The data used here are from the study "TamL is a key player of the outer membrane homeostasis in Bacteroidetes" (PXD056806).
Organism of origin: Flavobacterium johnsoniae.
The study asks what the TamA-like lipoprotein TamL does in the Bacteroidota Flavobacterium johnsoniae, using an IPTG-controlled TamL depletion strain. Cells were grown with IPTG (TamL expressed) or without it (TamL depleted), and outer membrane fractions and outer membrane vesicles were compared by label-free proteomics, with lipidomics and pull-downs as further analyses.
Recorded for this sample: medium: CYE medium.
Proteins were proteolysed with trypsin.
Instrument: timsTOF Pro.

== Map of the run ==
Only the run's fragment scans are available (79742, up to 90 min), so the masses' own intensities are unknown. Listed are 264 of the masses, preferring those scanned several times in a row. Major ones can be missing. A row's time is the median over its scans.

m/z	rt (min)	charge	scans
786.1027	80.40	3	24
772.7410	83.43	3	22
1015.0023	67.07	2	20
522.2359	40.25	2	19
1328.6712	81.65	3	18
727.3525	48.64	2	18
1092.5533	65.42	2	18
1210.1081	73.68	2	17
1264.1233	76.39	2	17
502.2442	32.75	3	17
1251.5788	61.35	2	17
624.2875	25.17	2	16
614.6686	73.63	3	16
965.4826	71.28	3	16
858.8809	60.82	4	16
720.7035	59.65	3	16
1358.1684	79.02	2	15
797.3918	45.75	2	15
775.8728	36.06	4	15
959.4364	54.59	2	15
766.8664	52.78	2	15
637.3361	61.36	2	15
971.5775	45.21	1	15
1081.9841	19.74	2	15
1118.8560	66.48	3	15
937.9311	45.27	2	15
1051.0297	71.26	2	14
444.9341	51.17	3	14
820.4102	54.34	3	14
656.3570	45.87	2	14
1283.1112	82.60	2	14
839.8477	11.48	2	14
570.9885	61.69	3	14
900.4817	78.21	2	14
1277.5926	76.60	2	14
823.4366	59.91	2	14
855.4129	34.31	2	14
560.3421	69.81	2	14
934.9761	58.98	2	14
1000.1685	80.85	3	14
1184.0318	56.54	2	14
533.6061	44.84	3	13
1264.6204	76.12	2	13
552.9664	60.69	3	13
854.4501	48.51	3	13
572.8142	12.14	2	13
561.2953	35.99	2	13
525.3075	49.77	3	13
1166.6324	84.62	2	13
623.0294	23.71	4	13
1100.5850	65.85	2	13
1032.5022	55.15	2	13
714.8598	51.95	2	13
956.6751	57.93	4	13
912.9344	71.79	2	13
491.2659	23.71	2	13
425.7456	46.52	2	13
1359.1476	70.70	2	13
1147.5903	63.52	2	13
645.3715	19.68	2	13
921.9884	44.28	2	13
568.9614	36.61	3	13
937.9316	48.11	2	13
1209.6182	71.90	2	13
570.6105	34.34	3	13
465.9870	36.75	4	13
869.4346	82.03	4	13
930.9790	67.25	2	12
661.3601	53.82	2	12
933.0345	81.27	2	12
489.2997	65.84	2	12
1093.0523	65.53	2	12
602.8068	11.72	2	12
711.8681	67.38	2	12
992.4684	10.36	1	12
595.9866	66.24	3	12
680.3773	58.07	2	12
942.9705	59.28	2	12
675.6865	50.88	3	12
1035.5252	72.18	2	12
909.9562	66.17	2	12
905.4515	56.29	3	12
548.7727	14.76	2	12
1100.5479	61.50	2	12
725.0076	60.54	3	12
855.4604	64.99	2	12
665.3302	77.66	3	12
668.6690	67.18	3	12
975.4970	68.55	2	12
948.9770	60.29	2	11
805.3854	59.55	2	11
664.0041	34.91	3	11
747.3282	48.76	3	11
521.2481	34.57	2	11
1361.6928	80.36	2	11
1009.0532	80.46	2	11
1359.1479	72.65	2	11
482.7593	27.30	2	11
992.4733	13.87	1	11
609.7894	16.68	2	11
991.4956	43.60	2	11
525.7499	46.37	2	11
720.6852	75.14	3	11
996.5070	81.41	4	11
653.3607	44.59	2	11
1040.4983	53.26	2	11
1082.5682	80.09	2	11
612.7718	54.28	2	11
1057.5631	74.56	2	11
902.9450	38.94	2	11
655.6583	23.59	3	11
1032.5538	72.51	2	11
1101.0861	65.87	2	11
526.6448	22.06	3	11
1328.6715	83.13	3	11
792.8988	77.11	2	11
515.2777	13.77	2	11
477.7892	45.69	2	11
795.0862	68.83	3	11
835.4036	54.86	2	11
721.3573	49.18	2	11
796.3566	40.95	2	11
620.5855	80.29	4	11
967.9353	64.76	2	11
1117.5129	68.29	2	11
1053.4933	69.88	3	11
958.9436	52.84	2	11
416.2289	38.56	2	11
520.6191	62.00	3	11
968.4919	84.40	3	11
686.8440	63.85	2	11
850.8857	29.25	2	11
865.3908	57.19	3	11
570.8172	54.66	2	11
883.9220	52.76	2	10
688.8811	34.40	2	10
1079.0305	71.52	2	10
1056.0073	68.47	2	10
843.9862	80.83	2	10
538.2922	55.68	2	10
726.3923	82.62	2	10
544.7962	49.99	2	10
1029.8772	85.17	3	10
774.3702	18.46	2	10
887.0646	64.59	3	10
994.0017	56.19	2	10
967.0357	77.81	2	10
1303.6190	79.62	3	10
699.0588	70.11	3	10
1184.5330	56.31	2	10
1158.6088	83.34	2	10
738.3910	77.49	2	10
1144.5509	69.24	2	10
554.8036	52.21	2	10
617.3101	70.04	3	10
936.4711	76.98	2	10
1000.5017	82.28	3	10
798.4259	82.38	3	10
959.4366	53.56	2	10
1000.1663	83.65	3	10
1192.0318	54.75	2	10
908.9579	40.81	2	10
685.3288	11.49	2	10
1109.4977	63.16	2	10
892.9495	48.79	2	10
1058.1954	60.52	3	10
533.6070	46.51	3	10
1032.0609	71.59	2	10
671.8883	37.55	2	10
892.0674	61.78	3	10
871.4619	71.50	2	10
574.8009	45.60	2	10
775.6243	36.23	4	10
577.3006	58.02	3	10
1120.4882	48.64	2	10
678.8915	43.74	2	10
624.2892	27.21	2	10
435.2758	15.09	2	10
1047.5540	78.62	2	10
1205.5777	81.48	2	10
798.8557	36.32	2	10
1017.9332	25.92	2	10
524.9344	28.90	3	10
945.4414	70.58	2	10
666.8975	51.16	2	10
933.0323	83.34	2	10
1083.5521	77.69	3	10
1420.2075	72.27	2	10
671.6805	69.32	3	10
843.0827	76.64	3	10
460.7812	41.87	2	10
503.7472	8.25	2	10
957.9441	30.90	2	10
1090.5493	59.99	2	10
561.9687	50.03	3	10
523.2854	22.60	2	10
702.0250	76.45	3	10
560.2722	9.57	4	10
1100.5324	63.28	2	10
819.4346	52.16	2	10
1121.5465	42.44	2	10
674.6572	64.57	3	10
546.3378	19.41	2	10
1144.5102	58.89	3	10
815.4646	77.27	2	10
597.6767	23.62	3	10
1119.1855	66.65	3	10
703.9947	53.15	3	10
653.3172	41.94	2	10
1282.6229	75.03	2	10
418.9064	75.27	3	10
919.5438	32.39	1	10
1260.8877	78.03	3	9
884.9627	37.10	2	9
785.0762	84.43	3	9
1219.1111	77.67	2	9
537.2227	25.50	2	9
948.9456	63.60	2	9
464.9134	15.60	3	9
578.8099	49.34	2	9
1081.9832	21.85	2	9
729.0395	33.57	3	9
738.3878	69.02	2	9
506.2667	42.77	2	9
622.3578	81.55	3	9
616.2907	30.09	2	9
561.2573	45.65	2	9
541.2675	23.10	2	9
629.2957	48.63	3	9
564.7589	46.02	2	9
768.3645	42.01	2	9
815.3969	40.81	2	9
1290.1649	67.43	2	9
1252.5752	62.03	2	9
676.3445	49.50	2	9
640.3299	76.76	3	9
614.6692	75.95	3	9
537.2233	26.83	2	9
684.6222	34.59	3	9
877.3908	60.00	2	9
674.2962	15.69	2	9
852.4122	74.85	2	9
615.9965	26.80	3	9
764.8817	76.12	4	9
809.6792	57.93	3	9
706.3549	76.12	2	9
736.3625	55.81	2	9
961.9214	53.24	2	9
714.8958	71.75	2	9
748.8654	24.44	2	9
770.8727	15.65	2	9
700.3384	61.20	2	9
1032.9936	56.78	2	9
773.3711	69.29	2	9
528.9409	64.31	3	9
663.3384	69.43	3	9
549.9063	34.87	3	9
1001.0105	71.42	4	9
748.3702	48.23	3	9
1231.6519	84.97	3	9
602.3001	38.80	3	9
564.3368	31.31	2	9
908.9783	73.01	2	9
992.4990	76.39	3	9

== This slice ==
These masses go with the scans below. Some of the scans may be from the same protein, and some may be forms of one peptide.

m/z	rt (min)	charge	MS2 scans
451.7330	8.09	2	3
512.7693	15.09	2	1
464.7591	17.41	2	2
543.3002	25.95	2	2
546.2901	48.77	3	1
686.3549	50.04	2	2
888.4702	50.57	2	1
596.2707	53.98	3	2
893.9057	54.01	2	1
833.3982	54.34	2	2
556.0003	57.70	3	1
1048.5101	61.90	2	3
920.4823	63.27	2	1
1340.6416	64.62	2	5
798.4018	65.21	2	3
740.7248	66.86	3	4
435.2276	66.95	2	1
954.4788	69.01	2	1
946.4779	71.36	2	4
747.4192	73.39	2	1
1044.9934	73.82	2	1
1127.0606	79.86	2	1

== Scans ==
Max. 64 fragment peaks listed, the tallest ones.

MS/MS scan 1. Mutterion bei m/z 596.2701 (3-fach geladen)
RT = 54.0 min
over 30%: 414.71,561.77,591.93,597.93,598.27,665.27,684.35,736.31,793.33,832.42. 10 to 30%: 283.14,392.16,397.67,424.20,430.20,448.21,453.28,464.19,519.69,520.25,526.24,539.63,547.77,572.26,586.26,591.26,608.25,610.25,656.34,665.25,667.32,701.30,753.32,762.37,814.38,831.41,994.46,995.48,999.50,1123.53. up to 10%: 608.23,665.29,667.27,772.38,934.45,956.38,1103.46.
Labelled peaks:
mz,ion
448.21,y(4)
608.25,y(5) +C[Carbamidomethyl]
665.27,y(6) +G
736.31,y(7) +A
793.33,y(8) +G
956.38,y(9) +Y
1103.46,y(10) +F
424.20,b(4)
684.35,b(6) +LF
831.41,b(7) +F
994.46,b(8) +Y
561.77,b(10)++ +GA
430.20,y(4)-H2O
520.25,b(5)-NH3
667.32,b(6)-NH3
814.38,b(7)-NH3
Peptide call: NATHLFFYGAGC[Carbamidomethyl]GTDR
Match confidence: almost certain
Other contenders: -

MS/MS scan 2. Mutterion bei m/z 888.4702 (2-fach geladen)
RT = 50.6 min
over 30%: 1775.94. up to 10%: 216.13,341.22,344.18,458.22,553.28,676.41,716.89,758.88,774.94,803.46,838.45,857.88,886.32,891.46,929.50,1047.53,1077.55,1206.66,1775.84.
Labelled peaks:
mz,ion
1077.55,y(10)
716.89,y(13)++ +NLK
344.18,b(3) +TEL
458.22,b(4) +N
929.50,b(8)
216.13,y(2)-H2O
1775.94,precursor
Peptide call: TELNLKTEDGSLQLSK
Match confidence: highly likely
Other contenders: -

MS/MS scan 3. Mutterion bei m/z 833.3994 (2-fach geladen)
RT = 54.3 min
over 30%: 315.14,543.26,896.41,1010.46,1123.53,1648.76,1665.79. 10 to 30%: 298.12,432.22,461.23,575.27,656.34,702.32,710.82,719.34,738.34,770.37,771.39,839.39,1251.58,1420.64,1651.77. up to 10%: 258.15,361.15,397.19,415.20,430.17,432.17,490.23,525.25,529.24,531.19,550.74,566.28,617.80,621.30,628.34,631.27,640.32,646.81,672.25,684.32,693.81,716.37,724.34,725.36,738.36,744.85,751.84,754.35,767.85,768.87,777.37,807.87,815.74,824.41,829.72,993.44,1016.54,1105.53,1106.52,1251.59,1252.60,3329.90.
Labelled peaks:
mz,ion
575.27,y(5)
738.34,y(6) +Y
839.39,y(7) +T
896.41,y(8) +G
1010.46,y(9) +N
1123.53,y(10) +L
1251.59,y(11) +Q
719.34,y(12)++ +W
415.20,b(3) +IDW
543.26,b(4) +Q
656.34,b(5) +L
770.37,b(6) +N
258.15,y(2)-NH3
993.44,y(9)-NH3
1105.53,y(10)-H2O
1106.52,y(10)-NH3
1420.64,y(12)-NH3
710.82,y(12)-NH3++
767.85,y(13)-H2O++
397.19,b(3)-H2O
525.25,b(4)-H2O
824.41,precursor-H2O++
1665.79,precursor
430.17,DWQ internal
1252.60,y(11) M+1
Peptide call: IDWQLNGTYNGEQK
Match confidence: almost certain
Other contenders: -

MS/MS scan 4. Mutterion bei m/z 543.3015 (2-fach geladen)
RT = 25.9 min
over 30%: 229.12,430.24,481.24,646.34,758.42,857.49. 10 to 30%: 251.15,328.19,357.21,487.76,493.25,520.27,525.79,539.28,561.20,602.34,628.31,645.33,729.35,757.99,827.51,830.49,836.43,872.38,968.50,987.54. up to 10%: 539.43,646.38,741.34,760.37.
Labelled peaks:
mz,ion
430.24,y(4)
645.33,y(6) +TN
758.42,y(7) +I
857.49,y(8) +V
229.12,b(2) +VE
328.19,b(3) +V
628.31,y(6)-NH3
968.50,y(9)-H2O
Peptide call: VEVITNPSAR
Match confidence: highly likely
Other contenders: -

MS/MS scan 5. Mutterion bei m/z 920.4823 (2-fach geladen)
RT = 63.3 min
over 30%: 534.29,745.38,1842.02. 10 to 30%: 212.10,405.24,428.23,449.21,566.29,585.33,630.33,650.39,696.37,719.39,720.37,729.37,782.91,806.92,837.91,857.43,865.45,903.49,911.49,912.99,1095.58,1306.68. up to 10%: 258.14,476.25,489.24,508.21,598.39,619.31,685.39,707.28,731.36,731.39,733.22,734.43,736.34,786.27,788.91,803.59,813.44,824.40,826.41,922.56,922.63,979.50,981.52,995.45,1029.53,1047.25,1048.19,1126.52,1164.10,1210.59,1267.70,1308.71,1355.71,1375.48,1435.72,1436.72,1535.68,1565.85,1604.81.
Labelled peaks:
mz,ion
650.39,y(6)
813.44,y(7) +Y
1095.58,y(10) +PNA
1306.68,y(12) +PN
1435.72,y(13) +E
405.24,b(3) +LYK
534.29,b(4) +E
745.38,b(6) +PN
729.37,b(13)-H2O++
1604.81,b(14)-H2O
911.49,precursor-H2O++
Peptide call: LYKEPNPNAYLATFAK
Match confidence: highly likely
Other contenders: -

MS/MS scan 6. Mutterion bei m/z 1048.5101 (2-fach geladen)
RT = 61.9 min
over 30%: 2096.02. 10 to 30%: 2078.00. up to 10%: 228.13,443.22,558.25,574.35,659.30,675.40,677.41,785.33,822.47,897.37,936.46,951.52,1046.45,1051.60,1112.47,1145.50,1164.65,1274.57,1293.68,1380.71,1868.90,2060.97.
Labelled peaks:
mz,ion
574.35,y(5)
675.40,y(6) +T
822.47,y(7) +F
951.52,y(8) +E
1164.65,y(10) +NV
1293.68,y(11) +E
1380.71,y(12) +S
1868.90,y(17)
228.13,b(2) +LN
443.22,b(4) +NT
558.25,b(5) +D
659.30,b(6) +T
1046.45,b(10)
1145.50,b(11) +V
1274.57,b(12) +E
785.33,b(8)-H2O
2096.02,precursor
Peptide call: LNNTDTGSENVEFTSNLIK
Match confidence: almost certain
Other contenders: -

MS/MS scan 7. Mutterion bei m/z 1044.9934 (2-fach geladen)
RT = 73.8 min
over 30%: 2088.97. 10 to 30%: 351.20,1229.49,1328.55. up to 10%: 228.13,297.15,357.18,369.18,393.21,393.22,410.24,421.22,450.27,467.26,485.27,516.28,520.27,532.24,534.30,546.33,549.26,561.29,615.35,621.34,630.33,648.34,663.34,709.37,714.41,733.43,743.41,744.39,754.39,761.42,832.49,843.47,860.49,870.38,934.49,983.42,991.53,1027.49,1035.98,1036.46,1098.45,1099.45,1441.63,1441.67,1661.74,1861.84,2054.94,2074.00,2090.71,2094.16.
Labelled peaks:
mz,ion
351.20,y(3) +FGK
450.27,y(4) +V
621.34,y(6) +GN
983.42,y(9) +DC[Carbamidomethyl]S
1098.45,y(10) +D
1229.49,y(11) +M
1328.55,y(12) +V
1441.63,y(13) +I
1661.74,y(15) +GY
1861.84,y(17) +SL
228.13,b(2) +VQ
485.27,b(5) +SLG
648.34,b(6) +Y
761.42,b(7) +I
860.49,b(8) +V
991.53,b(9) +M
297.15,b(3)-H2O
410.24,b(4)-H2O
467.26,b(5)-H2O
630.33,b(6)-H2O
743.41,b(7)-H2O
744.39,b(7)-NH3
843.47,b(8)-NH3
733.43,a(7)
832.49,a(8)
1035.98,precursor-H2O++
1036.46,precursor-NH3++
2088.97,precursor
Peptide call: VQSLGYIVMDDC[Carbamidomethyl]SGNVFGK
Match confidence: almost certain
Other contenders: -

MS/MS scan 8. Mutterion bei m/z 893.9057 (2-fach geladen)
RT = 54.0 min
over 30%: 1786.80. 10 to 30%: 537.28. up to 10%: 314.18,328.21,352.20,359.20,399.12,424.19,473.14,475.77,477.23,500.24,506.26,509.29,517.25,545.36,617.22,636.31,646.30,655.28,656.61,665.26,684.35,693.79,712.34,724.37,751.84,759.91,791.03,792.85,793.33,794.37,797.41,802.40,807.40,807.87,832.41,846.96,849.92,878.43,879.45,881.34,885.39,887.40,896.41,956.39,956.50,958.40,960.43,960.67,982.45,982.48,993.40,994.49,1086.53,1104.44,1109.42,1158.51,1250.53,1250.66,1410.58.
The same neutral mass as scan 1, in a different charge state and at about the same time. Recurring here: that scan's b(4), b(6), y(6), y(8) and y(9).
Labelled peaks:
mz,ion
665.26,y(6)
793.33,y(8) +GA
956.39,y(9) +Y
1250.53,y(11) +FF
424.19,b(4)
537.28,b(5) +L
684.35,b(6) +F
994.49,b(8) +FY
792.85,y(14)-NH3++
517.25,b(9)-H2O++
509.29,a(5)
885.39,precursor-NH3++
1786.80,precursor
352.20,THL internal
Peptide call: NATHLFFYGAGC[Carbamidomethyl]GTDR
Match confidence: highly likely
Other contenders: -

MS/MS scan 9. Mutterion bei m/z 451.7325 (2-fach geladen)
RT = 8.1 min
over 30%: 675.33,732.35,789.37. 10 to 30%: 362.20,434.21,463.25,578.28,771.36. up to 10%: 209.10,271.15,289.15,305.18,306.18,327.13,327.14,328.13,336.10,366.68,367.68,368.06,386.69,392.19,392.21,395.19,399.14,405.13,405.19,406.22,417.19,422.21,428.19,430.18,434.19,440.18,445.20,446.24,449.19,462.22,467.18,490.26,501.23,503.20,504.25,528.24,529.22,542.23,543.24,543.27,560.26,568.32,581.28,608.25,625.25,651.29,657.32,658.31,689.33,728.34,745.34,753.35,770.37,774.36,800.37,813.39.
Labelled peaks:
mz,ion
305.18,y(3) +GTK
362.20,y(4) +G
463.25,y(5) +T
578.28,y(6) +D
675.33,y(7) +P
732.35,y(8) +G
366.68,y(8)++
789.37,y(9) +G
395.19,y(9)++
560.26,y(6)-H2O
657.32,y(7)-H2O
658.31,y(7)-NH3
771.36,y(9)-H2O
422.21,b(5)-H2O
327.13,GGPD internal
529.22,PDTGGT internal
Peptide call: LGGPDTGGTK
Match confidence: almost certain
Other contenders: -

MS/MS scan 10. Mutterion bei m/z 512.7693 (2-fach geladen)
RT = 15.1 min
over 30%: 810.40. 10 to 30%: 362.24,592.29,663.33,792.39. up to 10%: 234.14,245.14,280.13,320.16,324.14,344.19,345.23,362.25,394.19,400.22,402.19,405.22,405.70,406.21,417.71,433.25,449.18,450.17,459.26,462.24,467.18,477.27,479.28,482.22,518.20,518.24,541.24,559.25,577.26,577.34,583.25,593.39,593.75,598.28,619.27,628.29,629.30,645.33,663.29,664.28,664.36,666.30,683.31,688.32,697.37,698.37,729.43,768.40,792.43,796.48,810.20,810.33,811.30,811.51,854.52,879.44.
Labelled peaks:
mz,ion
234.14,y(2) +SK
362.24,y(3) +K
477.27,y(4) +D
592.29,y(5) +D
663.33,y(6) +A
810.40,y(7) +F
405.70,y(7)++
462.24,y(8)++ +L
433.25,b(4)
663.29,b(6) +DD
459.26,y(4)-H2O
645.33,y(6)-H2O
792.39,y(7)-H2O
344.19,b(3)-H2O
Peptide call: TLFADDKSK
Match confidence: almost certain
Other contenders: -

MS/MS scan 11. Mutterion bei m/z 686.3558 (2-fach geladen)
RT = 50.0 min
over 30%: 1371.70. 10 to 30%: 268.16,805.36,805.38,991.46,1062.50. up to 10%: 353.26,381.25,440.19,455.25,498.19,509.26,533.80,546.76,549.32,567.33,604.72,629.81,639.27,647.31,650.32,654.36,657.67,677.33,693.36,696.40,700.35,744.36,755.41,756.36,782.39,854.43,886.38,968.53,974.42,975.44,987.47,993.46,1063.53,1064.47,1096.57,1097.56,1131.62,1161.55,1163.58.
Labelled peaks:
mz,ion
647.31,y(6)
805.38,y(8) +SA
991.46,y(9) +W
1062.50,y(10) +A
1161.55,y(11) +V
629.81,y(12)++ +P
381.25,b(4)
567.33,b(5) +W
654.36,b(6) +S
974.42,y(9)-NH3
549.32,b(5)-H2O
1371.70,precursor
268.16,PVA internal
Peptide call: LPVAWSASAADQR
Match confidence: almost certain
Other contenders: -

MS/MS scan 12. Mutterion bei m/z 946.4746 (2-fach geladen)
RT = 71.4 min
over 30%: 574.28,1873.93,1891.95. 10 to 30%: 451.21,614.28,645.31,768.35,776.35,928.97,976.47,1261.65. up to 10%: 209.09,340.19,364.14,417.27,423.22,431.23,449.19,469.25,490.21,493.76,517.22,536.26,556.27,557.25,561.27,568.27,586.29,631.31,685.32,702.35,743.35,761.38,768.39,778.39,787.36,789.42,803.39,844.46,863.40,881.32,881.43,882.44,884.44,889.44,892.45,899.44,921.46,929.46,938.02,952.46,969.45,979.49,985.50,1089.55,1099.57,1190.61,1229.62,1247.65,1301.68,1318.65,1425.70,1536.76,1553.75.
Labelled peaks:
mz,ion
574.28,y(5)
645.31,y(6) +A
776.35,y(7) +M
889.44,y(8) +I
976.47,y(9) +S
1089.55,y(10) +I
1190.61,y(11) +T
1261.65,y(12) +A
1553.75,y(14) +EY
882.44,y(16)++ +PL
631.31,b(5)
702.35,b(6) +A
803.39,b(7) +T
1247.65,b(11)
1318.65,b(12) +A
556.27,y(5)-H2O
557.25,y(5)-NH3
768.39,y(14)-H2O++
209.09,b(2)-NH3
451.21,b(4)-NH3
614.28,b(5)-NH3
685.32,b(6)-NH3
899.44,b(8)-NH3
985.50,b(9)-H2O
1099.57,b(10)-NH3
1229.62,b(11)-H2O
1891.95,precursor
Peptide call: QPLEYATISIMAPNDTK
Match confidence: almost certain
Other contenders: -

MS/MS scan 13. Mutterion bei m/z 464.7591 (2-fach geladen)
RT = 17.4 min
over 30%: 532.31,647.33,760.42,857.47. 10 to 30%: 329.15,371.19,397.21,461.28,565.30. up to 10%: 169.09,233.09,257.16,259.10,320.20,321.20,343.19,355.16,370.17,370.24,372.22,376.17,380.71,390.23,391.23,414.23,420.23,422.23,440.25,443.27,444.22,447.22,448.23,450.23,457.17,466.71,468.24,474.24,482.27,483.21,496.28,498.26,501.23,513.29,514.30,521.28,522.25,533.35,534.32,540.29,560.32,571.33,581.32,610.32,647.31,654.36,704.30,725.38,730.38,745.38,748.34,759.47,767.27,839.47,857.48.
Labelled peaks:
mz,ion
390.23,y(4)
461.28,y(5) +A
532.31,y(6) +A
647.33,y(7) +D
760.42,y(8) +L
380.71,y(8)++
857.47,y(9) +P
169.09,b(2) +AP
397.21,b(4) +LD
468.24,b(5) +A
610.32,b(7) +AA
372.22,y(4)-H2O
443.27,y(5)-H2O
514.30,y(6)-H2O
839.47,y(9)-H2O
420.23,y(9)-H2O++
450.23,b(5)-H2O
371.19,LDAA internal
Peptide call: APLDAAAATK
Match confidence: almost certain
Other contenders: -

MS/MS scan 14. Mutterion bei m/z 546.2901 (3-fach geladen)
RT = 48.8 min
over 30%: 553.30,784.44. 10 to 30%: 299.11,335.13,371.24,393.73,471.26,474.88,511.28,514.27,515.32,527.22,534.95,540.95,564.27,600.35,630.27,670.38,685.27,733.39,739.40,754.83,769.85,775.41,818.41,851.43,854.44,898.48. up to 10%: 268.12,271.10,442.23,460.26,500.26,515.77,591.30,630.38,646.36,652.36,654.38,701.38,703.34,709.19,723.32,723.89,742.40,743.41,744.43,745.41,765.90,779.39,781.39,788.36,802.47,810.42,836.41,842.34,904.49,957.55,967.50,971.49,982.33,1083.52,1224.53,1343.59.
Labelled peaks:
mz,ion
553.30,y(5)
652.36,y(6) +V
739.40,y(7) +S
967.50,y(9) +NN
670.38,b(6)
784.44,b(7) +N
898.48,b(8) +N
836.41,y(8)-NH3
723.89,y(13)-H2O++
371.24,TIR internal
Peptide call: ATIRLDNNSVFTGTK
Match confidence: highly likely
Other contenders: -

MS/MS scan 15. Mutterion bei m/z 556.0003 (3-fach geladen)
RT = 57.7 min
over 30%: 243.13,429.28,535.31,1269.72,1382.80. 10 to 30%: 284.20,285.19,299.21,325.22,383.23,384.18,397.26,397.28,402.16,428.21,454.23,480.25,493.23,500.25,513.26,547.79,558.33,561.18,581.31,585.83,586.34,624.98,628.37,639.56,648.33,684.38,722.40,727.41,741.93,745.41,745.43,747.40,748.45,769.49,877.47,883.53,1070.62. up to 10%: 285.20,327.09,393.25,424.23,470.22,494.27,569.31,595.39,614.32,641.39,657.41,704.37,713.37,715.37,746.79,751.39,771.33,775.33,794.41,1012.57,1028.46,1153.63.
Labelled peaks:
mz,ion
429.28,y(4)
769.49,y(7) +LVQ
1012.57,y(9) +NE
535.31,y(10)++ +G
585.83,y(11)++ +T
1269.72,y(12) +V
1382.80,y(13) +L
748.45,y(14)++ +I
284.20,b(3) +VAI
397.28,b(4) +L
1153.63,y(11)-NH3
402.16,TGNE internal
Peptide call: VAILVTGNELVQPGKK
Match confidence: almost certain
Other contenders: -

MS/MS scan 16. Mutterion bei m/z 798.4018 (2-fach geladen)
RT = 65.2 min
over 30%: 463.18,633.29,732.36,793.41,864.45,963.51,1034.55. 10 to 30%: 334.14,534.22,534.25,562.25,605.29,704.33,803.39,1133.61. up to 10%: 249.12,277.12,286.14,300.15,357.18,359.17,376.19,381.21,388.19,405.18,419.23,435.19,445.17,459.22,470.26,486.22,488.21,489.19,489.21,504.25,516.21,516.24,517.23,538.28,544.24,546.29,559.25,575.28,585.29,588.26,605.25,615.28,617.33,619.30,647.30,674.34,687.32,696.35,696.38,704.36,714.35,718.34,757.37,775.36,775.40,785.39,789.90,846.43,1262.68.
Labelled peaks:
mz,ion
538.28,y(4)
696.35,y(6) +GT
793.41,y(7) +P
864.45,y(8) +A
963.51,y(9) +V
1034.55,y(10) +A
1133.61,y(11) +V
334.14,b(3) +GEF
463.18,b(4) +E
562.25,b(5) +V
633.29,b(6) +A
732.36,b(7) +V
803.39,b(8) +A
775.40,y(7)-H2O
846.43,y(8)-H2O
445.17,b(4)-H2O
544.24,b(5)-H2O
615.28,b(6)-H2O
714.35,b(7)-H2O
435.19,a(4)
534.25,a(5)
605.29,a(6)
704.36,a(7)
249.12,EF-CO internal
277.12,EF internal
300.15,EVA internal
376.19,FEV internal
534.22,PGTYD internal
647.30,PGTYDI internal
Peptide call: GEFEVAVAPGTYDIK
Match confidence: almost certain
Other contenders: -

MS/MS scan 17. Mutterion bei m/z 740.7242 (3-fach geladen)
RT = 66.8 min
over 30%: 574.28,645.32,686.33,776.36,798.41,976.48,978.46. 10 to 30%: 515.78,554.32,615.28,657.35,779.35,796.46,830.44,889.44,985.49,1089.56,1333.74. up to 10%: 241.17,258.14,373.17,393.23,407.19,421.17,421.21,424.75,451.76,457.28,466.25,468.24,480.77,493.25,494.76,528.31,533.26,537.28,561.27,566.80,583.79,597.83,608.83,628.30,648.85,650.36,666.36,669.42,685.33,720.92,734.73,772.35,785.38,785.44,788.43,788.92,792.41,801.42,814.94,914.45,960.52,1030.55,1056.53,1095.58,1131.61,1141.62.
Relative to scan 12, this peptide measures about 328.22 Da heavier. Recurring here: scan 12's y(5), y(6), y(7), y(8), y(9) and y(10). Shifted by that mass: that scan's b(6) to 1030.55 (b(9) here), b(7) to 1131.61 (b(10) here).
Labelled peaks:
mz,ion
574.28,y(5)
645.32,y(6) +A
776.36,y(7) +M
889.44,y(8) +I
976.48,y(9) +S
1089.56,y(10) +I
457.28,b(4)
554.32,b(5) +P
796.46,b(7) +LE
1030.55,b(9) +YA
515.78,b(9)++
1131.61,b(10) +T
666.36,b(12)++ +IS
788.43,b(14)++ +IM
628.30,y(6)-NH3
657.35,b(12)-H2O++
814.94,b(15)-H2O++
734.73,precursor-H2O+++
Peptide call: VTKQPLEYATISIMAPNDTK
Match confidence: almost certain
Other contenders: -

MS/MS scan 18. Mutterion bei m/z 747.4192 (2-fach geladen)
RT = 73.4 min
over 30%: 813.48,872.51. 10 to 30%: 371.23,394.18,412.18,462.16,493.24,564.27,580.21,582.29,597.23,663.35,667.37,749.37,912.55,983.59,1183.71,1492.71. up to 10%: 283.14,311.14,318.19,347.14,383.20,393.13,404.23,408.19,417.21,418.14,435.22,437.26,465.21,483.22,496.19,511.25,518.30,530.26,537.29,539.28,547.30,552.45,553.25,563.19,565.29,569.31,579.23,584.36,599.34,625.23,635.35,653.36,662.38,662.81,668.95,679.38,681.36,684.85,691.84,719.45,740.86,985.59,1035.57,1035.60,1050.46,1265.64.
Labelled peaks:
mz,ion
813.48,y(8)
912.55,y(9) +V
983.59,y(10) +A
1183.71,y(12) +TV
311.14,b(2) +FY
412.18,b(3) +T
511.25,b(4) +V
582.29,b(5) +A
681.36,b(6) +V
394.18,b(3)-H2O
493.24,b(4)-H2O
564.27,b(5)-H2O
663.35,b(6)-H2O
283.14,a(2)
371.23,TVAV internal
435.22,YTVA internal
Peptide call: FYTVAVPALTNAVK
Match confidence: highly likely
Other contenders: -

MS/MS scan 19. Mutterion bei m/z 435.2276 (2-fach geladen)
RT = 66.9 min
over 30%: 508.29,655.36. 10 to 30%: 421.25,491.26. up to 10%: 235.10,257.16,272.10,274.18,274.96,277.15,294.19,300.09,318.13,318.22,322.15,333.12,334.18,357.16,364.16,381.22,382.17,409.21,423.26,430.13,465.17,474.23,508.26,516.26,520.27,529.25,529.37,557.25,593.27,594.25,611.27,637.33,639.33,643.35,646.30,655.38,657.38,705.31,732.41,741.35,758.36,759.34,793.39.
Labelled peaks:
mz,ion
274.18,y(2) +VR
421.25,y(3) +F
508.29,y(4) +S
655.36,y(5) +F
257.16,y(2)-NH3
491.26,y(4)-NH3
637.33,y(5)-H2O
334.18,a(3)
Peptide call: DVFSFVR
Match confidence: almost certain
Other contenders: -

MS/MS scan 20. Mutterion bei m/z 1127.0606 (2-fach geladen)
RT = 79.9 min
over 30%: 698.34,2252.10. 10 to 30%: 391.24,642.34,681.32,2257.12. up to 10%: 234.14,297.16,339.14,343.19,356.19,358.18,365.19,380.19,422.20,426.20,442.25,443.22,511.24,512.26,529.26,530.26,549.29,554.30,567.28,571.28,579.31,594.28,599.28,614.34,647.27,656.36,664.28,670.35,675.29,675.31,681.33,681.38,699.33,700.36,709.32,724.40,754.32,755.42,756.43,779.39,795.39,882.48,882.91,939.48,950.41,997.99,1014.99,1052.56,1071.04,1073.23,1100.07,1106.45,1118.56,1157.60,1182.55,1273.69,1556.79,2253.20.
Labelled peaks:
mz,ion
234.14,y(2) +SK
567.28,y(5) +FAD
642.34,b(5)
755.42,b(6) +L
2252.10,precursor
Peptide call: DQKNRLFSDPYAIHFADSK selected as M+1
Match confidence: less likely
Other contenders: -

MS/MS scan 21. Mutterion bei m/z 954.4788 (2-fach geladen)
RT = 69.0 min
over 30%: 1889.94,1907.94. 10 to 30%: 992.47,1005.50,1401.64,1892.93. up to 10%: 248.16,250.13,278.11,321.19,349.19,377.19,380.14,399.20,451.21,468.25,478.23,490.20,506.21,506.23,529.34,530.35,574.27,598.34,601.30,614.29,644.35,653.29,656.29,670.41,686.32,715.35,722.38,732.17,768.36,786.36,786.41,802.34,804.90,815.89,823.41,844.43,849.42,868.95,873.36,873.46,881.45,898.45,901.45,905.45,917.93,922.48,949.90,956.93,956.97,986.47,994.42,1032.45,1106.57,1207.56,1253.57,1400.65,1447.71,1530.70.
Labelled peaks:
mz,ion
248.16,y(2) +TK
905.45,y(8)
992.47,y(9) +S
468.25,b(4)
881.45,y(16)-H2O++
321.19,b(3)-H2O
451.21,b(4)-NH3
614.29,b(5)-NH3
786.36,b(7)-NH3
898.45,b(8)-H2O
986.47,b(9)-NH3
922.48,precursor-CH4SO++
1907.94,precursor
Peptide call: QPLEYATISIM[Oxidation]APNDTK
Match confidence: highly likely
Other contenders: -
Likely also present: YNVEFM[Oxidation]TQIYNDQPK (2+), giving b(4) 506.23, y(5) 601.30, b(5) 653.29, y(8) 1005.50, y(11) 1400.65

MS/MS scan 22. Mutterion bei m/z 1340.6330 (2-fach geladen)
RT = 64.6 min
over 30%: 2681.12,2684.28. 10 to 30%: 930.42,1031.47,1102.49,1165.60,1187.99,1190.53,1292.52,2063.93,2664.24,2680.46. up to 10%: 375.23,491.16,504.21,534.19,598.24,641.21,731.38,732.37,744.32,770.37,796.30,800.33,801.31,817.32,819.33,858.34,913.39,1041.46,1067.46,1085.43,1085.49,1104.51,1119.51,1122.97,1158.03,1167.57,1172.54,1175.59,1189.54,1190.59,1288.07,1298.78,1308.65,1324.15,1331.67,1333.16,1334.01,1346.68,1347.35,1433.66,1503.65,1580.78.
Labelled peaks:
mz,ion
731.38,y(6)
1175.59,y(22)++
817.32,b(8)
930.42,b(9) +I
1031.47,b(10) +T
1102.49,b(11) +A
1189.54,b(12) +S
2063.93,b(20)
913.39,b(9)-NH3
1085.49,b(11)-NH3
1503.65,b(15)-NH3
Peptide call: NTDNSDGIITASPSFNTTLNDQVQK
Match confidence: highly likely
Other contenders: -

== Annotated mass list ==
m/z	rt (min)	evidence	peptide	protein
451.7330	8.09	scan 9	LGGPDTGGTK	RagB/SusD domain protein (A5FI96)
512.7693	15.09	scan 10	TLFADDKSK	Putative auto-transporter adhesin head GIN domain-containing protein (A5FNI5)
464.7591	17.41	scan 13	APLDAAAATK	RagB/SusD domain protein (A5FI96)
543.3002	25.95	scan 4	VEVITNPSAR	TonB-dependent receptor (A5FAJ0)
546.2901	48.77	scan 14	ATIRLDNNSVFTGTK	Putative auto-transporter adhesin head GIN domain-containing protein (A5FNI5)
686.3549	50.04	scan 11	LPVAWSASAADQR	RagB/SusD domain protein (A5FI96)
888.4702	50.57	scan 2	TELNLKTEDGSLQLSK	Putative auto-transporter adhesin head GIN domain-containing protein (A5FNI5)
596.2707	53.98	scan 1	NATHLFFYGAGC[Carbamidomethyl]GTDR	BadF-type ATPase (A0A1M6XRI9)
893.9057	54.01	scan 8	NATHLFFYGAGC[Carbamidomethyl]GTDR	BadF-type ATPase (A0A1M6XRI9)
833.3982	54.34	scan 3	IDWQLNGTYNGEQK	TonB-dependent receptor (A5FAJ0)
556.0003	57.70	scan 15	VAILVTGNELVQPGKK	Molybdopterin molybdenumtransferase (A0A1M5IMS2)
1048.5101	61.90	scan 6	LNNTDTGSENVEFTSNLIK	TonB-dependent receptor (A5FAJ0)
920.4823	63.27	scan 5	LYKEPNPNAYLATFAK	BadF-type ATPase (A0A1M6XRI9)
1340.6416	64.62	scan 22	NTDNSDGIITASPSFNTTLNDQVQK	TonB-dependent receptor (A5FAJ0)
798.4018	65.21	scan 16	GEFEVAVAPGTYDIK	TonB-dependent receptor (A5FAJ0)
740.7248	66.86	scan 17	VTKQPLEYATISIMAPNDTK	TonB-dependent receptor (A5FAJ0)
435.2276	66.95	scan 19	DVFSFVR	TonB-dependent receptor (A5FAJ0)
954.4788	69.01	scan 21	QPLEYATISIM[Oxidation]APNDTK	TonB-dependent receptor (A5FAJ0)
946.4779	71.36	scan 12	QPLEYATISIMAPNDTK	TonB-dependent receptor (A5FAJ0)
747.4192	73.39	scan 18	FYTVAVPALTNAVK	RagB/SusD domain protein (A5FI96)
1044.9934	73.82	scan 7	VQSLGYIVMDDC[Carbamidomethyl]SGNVFGK	BadF-type ATPase (A0A1M6XRI9)
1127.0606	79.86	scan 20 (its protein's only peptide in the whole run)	DQKNRLFSDPYAIHFADSK selected as M+1 (only a guess)	S-adenosyl-L-methionine-dependent methyltransferase (A0A1M5FSG3), if the peptide is right (rests on one peptide)

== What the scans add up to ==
- Scans 1, 5, 7 and 8: 3 peptides of BadF-type ATPase (SAMN05444388_10259, A0A1M6XRI9). These scans cover residues 58-73, 134-152 and 186-201 of its 283 residues.
- Scans 2, 10 and 14: 3 peptides of Putative auto-transporter adhesin head GIN domain-containing protein (Fjoh_0198, A5FNI5). These scans cover residues 162-186 and 218-232 of its 290 residues.
- Scans 3, 4, 6, 12, 16, 17, 19, 21 and 22: 8 peptides of TonB-dependent receptor (Fjoh_4785, A5FAJ0). These scans cover residues 41-60, 71-85, 208-217, 364-382, 400-424, 608-614 and 706-719 of its 822 residues.
- Scans 9, 11, 13 and 18: 4 peptides of RagB/SusD domain protein (Fjoh_2044, A5FI96). These scans cover residues 113-126, 303-312, 433-445 and 517-526 of its 532 residues.